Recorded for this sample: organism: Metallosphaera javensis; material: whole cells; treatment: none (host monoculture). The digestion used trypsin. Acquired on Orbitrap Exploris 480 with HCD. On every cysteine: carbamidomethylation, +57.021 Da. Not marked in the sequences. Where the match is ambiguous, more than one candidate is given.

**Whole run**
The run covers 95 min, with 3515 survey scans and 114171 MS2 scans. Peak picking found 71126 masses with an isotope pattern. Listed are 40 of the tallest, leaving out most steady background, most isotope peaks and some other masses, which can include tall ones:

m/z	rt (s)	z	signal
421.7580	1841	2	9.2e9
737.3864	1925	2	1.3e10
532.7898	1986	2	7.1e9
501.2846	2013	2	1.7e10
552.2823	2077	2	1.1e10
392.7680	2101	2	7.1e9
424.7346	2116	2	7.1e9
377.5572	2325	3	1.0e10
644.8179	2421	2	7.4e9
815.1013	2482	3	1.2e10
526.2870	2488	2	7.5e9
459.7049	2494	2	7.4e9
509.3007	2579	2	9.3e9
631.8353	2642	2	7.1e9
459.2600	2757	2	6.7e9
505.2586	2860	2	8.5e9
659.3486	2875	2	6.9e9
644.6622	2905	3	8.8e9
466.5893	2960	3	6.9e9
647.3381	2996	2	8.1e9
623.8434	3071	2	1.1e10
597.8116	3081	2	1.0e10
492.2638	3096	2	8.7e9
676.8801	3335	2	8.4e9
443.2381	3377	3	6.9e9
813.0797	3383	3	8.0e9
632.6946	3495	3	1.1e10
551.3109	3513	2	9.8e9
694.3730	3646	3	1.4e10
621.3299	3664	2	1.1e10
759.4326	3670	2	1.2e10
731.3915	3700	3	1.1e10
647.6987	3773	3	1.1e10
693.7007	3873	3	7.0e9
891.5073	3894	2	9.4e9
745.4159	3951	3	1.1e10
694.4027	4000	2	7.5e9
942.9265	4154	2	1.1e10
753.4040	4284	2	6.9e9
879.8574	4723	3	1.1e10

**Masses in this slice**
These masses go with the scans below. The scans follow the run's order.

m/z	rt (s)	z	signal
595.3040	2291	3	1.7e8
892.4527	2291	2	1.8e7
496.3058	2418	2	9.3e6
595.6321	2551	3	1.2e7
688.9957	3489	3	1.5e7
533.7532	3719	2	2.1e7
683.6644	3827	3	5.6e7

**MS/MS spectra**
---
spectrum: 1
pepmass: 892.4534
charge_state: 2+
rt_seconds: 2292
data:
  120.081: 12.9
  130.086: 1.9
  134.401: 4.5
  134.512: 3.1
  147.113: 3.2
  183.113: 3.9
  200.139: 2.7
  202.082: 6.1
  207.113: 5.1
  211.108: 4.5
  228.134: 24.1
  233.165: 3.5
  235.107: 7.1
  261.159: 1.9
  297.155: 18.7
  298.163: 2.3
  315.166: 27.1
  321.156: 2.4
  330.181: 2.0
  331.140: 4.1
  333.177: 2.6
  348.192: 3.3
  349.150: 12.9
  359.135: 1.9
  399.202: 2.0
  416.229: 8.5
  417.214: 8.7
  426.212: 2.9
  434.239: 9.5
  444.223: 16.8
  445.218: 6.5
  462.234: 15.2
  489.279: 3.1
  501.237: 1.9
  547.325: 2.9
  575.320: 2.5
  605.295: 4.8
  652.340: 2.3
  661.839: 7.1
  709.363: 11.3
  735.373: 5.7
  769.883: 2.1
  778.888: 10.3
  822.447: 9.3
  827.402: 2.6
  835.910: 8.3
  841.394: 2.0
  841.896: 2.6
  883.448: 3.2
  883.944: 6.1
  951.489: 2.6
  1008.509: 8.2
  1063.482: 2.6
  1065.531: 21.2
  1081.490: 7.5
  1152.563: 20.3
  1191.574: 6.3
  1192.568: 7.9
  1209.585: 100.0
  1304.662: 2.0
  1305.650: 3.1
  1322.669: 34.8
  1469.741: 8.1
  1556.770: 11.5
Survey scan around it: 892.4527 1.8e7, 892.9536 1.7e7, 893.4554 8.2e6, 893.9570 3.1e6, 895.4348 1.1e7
Proposed peptide: INSFIGSGGELGYRGEK
Confidence: 0.99
Could also be: -
Fragment ions: 147.11 y1, 333.18 y3, 489.28 y4, 652.34 y5, 709.36 y6, 822.45 y7, 951.49 y8, 1008.51 y9, 1065.53 y10, 1152.56 y11, 1209.59 y12, 605.30 y12++, 1322.67 y13, 661.84 y13++, 1469.74 y14, 735.37 y14++, 1556.77 y15, 778.89 y15++, 835.91 y16++, 228.13 b2, 315.17 b3, 462.23 b4, 575.32 b5, 130.09 y1-NH3, 1191.57 y12-H2O, 1192.57 y12-NH3, 1304.66 y13-H2O, 1305.65 y13-NH3, 769.88 y15-H2O++, 827.40 y16-NH3++, 211.11 b2-NH3, 297.16 b3-H2O, 444.22 b4-H2O, 200.14 a2, 434.24 a4, 547.33 a5, 883.45 precursor-H2O++, 883.94 precursor-NH3++, 202.08 internal-NS, 207.11 internal-SF-CO, 233.17 internal-FI-CO, 235.11 internal-SF, 261.16 internal-FI, 330.18 internal-SFI-H2O, 331.14 internal-NSF-H2O, 348.19 internal-SFI, 349.15 internal-NSF, 120.08 Imm-F

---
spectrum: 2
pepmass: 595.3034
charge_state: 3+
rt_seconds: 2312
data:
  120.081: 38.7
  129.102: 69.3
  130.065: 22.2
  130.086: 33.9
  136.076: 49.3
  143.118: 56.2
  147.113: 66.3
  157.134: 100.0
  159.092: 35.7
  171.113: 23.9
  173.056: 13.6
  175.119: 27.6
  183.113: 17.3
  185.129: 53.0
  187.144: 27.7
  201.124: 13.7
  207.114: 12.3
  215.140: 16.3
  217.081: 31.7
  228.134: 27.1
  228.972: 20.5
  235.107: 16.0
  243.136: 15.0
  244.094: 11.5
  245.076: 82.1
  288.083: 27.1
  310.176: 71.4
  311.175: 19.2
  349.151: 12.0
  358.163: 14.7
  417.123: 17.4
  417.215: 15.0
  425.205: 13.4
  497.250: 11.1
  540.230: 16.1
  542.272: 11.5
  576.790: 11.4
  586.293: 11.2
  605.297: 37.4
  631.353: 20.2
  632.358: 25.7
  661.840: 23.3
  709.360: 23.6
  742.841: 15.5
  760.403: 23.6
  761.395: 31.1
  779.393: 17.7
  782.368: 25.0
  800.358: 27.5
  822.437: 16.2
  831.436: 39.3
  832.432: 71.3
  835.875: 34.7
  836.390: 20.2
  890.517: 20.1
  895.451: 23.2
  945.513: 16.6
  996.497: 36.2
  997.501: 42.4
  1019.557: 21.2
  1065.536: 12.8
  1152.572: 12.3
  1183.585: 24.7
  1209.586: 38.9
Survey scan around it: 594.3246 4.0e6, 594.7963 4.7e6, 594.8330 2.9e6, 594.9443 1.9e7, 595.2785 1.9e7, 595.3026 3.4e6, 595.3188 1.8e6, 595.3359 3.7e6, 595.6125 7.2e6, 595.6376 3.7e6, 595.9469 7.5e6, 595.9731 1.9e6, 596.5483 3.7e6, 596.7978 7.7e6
The same neutral mass as scan 1, at another charge and at about the same time. Shared peaks include scan 1's b2, y1, y6, y10, y11, y12, y12++ and y13++.
Proposed peptide: INSFIGSGGELGYRGEK
Confidence: 0.99
Could also be: -
Fragment ions: 147.11 y1, 709.36 y6, 1065.54 y10, 1152.57 y11, 576.79 y11++, 1209.59 y12, 605.30 y12++, 661.84 y13++, 228.13 b2, 129.10 y1-H2O, 130.09 y1-NH3, 244.09 internal-GGE, 349.15 internal-NSF, 120.08 Imm-F, 136.08 Imm-Y

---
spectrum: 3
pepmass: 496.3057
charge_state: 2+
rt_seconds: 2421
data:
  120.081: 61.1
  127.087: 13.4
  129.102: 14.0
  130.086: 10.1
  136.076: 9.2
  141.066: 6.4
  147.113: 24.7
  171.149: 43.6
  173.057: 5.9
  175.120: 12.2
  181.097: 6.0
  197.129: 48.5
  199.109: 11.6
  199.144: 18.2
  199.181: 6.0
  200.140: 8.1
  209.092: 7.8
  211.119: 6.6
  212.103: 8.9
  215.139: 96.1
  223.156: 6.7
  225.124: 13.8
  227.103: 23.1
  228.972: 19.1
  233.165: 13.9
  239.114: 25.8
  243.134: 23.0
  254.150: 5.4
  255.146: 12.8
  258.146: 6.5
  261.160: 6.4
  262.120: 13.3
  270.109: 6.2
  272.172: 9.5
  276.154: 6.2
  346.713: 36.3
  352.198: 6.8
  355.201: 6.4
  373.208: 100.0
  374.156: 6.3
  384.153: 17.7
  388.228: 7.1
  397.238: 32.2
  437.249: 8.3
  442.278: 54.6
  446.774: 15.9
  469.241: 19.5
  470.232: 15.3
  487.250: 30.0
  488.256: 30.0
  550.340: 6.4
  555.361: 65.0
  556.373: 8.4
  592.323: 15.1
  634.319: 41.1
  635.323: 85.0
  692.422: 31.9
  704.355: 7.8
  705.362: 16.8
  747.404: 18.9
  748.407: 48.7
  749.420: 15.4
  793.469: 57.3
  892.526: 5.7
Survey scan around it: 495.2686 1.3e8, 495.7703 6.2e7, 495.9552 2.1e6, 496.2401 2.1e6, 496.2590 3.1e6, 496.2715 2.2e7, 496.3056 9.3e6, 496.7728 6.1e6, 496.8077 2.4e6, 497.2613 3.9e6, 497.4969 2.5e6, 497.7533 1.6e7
Proposed peptide: VVTHIGLPR
Confidence: 0.99
Could also be: -
Fragment ions: 175.12 y1, 272.17 y2, 442.28 y4, 555.36 y5, 692.42 y6, 346.71 y6++, 793.47 y7, 397.24 y7++, 446.77 y8++, 199.14 b2, 437.25 b4, 550.34 b5, 255.15 y2-NH3, 388.23 y7-H2O++, 171.15 a2, 352.20 internal-THI

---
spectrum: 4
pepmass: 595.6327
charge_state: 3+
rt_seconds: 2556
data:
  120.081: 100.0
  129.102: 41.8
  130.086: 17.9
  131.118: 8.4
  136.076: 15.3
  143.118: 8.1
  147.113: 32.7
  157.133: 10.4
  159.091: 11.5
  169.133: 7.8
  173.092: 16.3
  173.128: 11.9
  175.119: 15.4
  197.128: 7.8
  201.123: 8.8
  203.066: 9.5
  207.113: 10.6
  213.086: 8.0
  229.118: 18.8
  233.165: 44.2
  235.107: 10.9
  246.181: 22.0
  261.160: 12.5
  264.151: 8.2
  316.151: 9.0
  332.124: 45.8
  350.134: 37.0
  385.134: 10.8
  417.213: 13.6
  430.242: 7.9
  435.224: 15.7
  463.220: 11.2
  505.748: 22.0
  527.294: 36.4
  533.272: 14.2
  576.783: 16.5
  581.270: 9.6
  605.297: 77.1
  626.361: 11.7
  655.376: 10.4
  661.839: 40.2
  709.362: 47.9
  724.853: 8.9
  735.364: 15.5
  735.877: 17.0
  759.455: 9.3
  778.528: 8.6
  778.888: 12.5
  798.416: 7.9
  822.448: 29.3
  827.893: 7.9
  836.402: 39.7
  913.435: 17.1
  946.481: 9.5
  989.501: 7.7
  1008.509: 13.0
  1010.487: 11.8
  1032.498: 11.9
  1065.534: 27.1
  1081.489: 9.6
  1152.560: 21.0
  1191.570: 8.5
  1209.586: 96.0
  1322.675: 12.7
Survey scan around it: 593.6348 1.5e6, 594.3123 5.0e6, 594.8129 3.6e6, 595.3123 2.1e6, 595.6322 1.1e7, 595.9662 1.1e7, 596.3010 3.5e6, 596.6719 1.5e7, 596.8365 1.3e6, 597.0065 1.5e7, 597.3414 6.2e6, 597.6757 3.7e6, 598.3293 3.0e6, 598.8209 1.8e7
Against scan 1, the neutral mass is about 0.98 Da heavier. Recurring here: scan 1's y9, y10, y11, y12, y12++, y13, y13++ and y15++. Moved by the same mass, divided by the ion's charge: scan 1's b2 to 229.12, b3 to 316.15, b4 to 463.22, y16++ to 836.40.
Proposed peptide: IN[Deamidated]SFIGSGGELGYRGEK
Confidence: 0.99
Could also be: -
Fragment ions: 147.11 y1, 709.36 y6, 822.45 y7, 1008.51 y9, 1065.53 y10, 533.27 y10++, 1152.56 y11, 576.78 y11++, 1209.59 y12, 605.30 y12++, 1322.68 y13, 661.84 y13++, 778.89 y15++, 836.40 y16++, 229.12 b2, 316.15 b3, 463.22 b4, 129.10 y1-H2O, 130.09 y1-NH3, 1191.57 y12-H2O, 827.89 y16-NH3++, 201.12 a2, 435.22 a4, 203.07 internal-N[Deamidated]S, 207.11 internal-SF-CO, 233.17 internal-FI-CO, 235.11 internal-SF, 261.16 internal-FI, 332.12 internal-N[Deamidated]SF-H2O, 350.13 internal-N[Deamidated]SF, 120.08 Imm-F, 136.08 Imm-Y

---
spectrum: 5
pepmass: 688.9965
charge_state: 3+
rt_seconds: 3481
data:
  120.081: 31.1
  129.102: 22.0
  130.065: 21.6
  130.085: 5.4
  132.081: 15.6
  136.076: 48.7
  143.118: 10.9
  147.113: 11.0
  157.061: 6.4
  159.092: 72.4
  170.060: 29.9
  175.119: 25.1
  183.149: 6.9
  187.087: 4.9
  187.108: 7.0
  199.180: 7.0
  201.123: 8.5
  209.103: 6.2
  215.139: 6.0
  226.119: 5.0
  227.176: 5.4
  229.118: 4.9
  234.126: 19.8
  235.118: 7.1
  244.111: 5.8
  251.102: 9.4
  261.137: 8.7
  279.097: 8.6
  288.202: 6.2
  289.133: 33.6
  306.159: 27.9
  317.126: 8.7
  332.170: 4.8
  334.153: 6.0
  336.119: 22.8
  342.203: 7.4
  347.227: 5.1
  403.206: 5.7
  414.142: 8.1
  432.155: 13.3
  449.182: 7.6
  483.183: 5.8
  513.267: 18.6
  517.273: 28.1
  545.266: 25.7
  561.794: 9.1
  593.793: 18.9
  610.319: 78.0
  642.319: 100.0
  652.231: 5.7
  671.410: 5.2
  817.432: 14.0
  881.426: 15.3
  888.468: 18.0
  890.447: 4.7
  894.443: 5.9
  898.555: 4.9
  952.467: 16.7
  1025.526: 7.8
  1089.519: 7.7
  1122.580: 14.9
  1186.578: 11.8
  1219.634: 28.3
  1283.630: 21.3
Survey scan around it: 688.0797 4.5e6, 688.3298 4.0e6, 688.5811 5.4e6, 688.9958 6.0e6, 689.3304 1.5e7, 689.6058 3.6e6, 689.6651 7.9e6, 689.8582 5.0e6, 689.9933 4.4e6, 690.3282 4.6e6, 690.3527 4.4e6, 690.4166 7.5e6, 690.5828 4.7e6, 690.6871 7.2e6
Proposed peptide: WFDYGIPPHAGFGM[Oxidation]GLQR
Confidence: 0.90
Could also be: -
Fragment ions: 175.12 y1, 881.43 y8, 952.47 y9, 1089.52 y10, 545.27 y10++, 1186.58 y11, 593.79 y11++, 1283.63 y12, 642.32 y12++, 334.15 b2, 449.18 b3, 817.43 y8-CH4SO, 888.47 y9-CH4SO, 1025.53 y10-CH4SO, 513.27 y10-CH4SO++, 1122.58 y11-CH4SO, 561.79 y11-CH4SO++, 1219.63 y12-CH4SO, 610.32 y12-CH4SO++, 306.16 a2, 209.10 internal-HA, 235.12 internal-PH, 251.10 internal-DY-CO, 279.10 internal-DY, 332.17 internal-PPH, 336.12 internal-DYG, 403.21 internal-PPHA, 483.18 internal-FDYG, 120.08 Imm-F, 136.08 Imm-Y, 159.09 Imm-W

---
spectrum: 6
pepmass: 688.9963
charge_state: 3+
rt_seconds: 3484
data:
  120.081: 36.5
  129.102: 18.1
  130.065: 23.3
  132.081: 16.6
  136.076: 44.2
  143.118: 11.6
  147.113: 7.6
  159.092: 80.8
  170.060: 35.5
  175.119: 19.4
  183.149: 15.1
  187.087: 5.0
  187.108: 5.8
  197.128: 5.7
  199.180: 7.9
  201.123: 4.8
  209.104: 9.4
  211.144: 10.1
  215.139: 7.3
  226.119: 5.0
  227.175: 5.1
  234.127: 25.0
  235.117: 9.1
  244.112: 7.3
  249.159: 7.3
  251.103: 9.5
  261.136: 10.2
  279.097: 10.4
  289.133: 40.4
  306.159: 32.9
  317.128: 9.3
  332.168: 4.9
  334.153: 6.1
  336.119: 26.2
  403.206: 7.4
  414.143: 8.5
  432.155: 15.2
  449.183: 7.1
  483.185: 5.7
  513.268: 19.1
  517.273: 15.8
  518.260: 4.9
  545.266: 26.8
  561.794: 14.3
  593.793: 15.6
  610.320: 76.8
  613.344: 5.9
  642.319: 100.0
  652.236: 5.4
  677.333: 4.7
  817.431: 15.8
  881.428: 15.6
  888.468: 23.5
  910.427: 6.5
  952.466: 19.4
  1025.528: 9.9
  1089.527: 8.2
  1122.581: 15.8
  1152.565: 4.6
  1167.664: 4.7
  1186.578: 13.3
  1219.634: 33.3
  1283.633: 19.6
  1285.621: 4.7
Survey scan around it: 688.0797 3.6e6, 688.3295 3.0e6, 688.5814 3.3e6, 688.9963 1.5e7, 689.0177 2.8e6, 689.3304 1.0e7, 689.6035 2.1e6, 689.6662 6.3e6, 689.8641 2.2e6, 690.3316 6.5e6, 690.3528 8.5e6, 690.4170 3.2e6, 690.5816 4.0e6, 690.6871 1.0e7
The same precursor as scan 5 and at about the same time. The peaks in common include that scan's y8, y9, y10, y10++, y11, y11++, y12 and y12++.
Proposed peptide: WFDYGIPPHAGFGM[Oxidation]GLQR
Confidence: 0.99
Could also be: -
Fragment ions: 175.12 y1, 677.33 y6, 881.43 y8, 952.47 y9, 1089.53 y10, 545.27 y10++, 1186.58 y11, 593.79 y11++, 1283.63 y12, 642.32 y12++, 334.15 b2, 449.18 b3, 613.34 y6-CH4SO, 817.43 y8-CH4SO, 888.47 y9-CH4SO, 1025.53 y10-CH4SO, 513.27 y10-CH4SO++, 1122.58 y11-CH4SO, 561.79 y11-CH4SO++, 1219.63 y12-CH4SO, 610.32 y12-CH4SO++, 306.16 a2, 183.15 internal-IP-CO, 209.10 internal-HA, 211.14 internal-IP, 235.12 internal-PH, 251.10 internal-DY-CO, 279.10 internal-DY, 336.12 internal-DYG, 403.21 internal-PPHA, 483.19 internal-FDYG, 120.08 Imm-F, 136.08 Imm-Y, 159.09 Imm-W

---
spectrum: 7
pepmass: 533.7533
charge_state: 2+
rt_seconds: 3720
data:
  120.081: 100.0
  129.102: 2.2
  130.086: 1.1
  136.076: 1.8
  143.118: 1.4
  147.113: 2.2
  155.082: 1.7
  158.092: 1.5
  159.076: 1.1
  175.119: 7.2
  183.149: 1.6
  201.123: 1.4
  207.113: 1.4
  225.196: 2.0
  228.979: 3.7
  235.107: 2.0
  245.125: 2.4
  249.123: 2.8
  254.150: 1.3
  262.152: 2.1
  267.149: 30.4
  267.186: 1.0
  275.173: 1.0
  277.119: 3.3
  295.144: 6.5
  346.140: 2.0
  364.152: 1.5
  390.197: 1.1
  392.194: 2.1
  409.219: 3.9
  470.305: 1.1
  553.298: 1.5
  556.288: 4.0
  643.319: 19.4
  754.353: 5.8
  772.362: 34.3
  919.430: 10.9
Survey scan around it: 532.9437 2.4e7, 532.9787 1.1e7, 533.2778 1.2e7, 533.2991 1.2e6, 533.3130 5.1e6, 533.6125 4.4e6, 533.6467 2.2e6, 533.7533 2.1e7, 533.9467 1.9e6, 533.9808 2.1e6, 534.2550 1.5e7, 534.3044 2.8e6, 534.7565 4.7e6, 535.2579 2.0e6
Proposed peptide: FFESFFSR
Confidence: 0.99
Could also be: -
Fragment ions: 175.12 y1, 262.15 y2, 409.22 y3, 556.29 y4, 643.32 y5, 772.36 y6, 919.43 y7, 295.14 b2, 158.09 y1-NH3, 245.13 y2-NH3, 392.19 y3-NH3, 754.35 y6-H2O, 267.15 a2, 207.11 internal-SF-CO, 235.11 internal-SF, 249.12 internal-FE-CO, 277.12 internal-FE, 346.14 internal-FES-H2O, 364.15 internal-FES, 120.08 Imm-F

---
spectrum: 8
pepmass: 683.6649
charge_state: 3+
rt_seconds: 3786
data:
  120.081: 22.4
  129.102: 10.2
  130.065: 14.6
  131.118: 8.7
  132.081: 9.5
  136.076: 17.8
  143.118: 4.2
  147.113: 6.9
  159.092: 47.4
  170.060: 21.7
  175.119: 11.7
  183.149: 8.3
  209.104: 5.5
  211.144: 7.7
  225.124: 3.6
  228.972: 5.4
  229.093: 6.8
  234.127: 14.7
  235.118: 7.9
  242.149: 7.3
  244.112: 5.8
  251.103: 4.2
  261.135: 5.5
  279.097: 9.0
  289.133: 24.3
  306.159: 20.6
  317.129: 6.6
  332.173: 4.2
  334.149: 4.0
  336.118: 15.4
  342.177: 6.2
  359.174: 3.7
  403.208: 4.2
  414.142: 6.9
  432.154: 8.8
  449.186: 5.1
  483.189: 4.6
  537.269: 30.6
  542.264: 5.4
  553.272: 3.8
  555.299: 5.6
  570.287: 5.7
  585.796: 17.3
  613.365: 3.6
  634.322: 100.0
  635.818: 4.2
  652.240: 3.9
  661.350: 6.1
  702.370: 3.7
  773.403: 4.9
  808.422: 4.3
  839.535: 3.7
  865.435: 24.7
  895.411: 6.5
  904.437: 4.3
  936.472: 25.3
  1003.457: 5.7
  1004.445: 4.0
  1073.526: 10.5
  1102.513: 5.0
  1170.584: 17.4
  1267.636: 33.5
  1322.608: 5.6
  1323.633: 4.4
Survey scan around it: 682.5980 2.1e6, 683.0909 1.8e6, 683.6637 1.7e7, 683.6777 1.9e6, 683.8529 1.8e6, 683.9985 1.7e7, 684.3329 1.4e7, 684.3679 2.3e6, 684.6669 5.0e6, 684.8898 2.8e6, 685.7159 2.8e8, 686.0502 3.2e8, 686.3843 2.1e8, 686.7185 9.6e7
Relative to scan 6, the neutral mass is about 15.99 Da lighter. Shared peaks include scan 6's b3 and y1. Shifted by that mass, divided by the ion's charge: scan 6's y6 to 661.35, y8 to 865.44, y9 to 936.47, y10 to 1073.53, y10++ to 537.27.
Proposed peptide: WFDYGIPPHAGFGMGLQR
Confidence: 0.99
Could also be: -
Fragment ions: 175.12 y1, 661.35 y6, 865.44 y8, 936.47 y9, 1073.53 y10, 537.27 y10++, 1170.58 y11, 585.80 y11++, 1267.64 y12, 634.32 y12++, 449.19 b3, 306.16 a2, 183.15 internal-IP-CO, 209.10 internal-HA, 211.14 internal-IP, 235.12 internal-PH, 242.15 internal-LQ, 251.10 internal-DY-CO, 279.10 internal-DY, 332.17 internal-PPH, 336.12 internal-DYG, 359.17 internal-GMGL, 403.21 internal-PPHA, 483.19 internal-FDYG, 120.08 Imm-F, 136.08 Imm-Y, 159.09 Imm-W

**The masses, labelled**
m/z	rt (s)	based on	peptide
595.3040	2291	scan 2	INSFIGSGGELGYRGEK
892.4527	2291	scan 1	INSFIGSGGELGYRGEK
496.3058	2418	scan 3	VVTHIGLPR
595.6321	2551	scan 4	IN[Deamidated]SFIGSGGELGYRGEK
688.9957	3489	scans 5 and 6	WFDYGIPPHAGFGM[Oxidation]GLQR
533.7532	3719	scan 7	FFESFFSR
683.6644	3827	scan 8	WFDYGIPPHAGFGMGLQR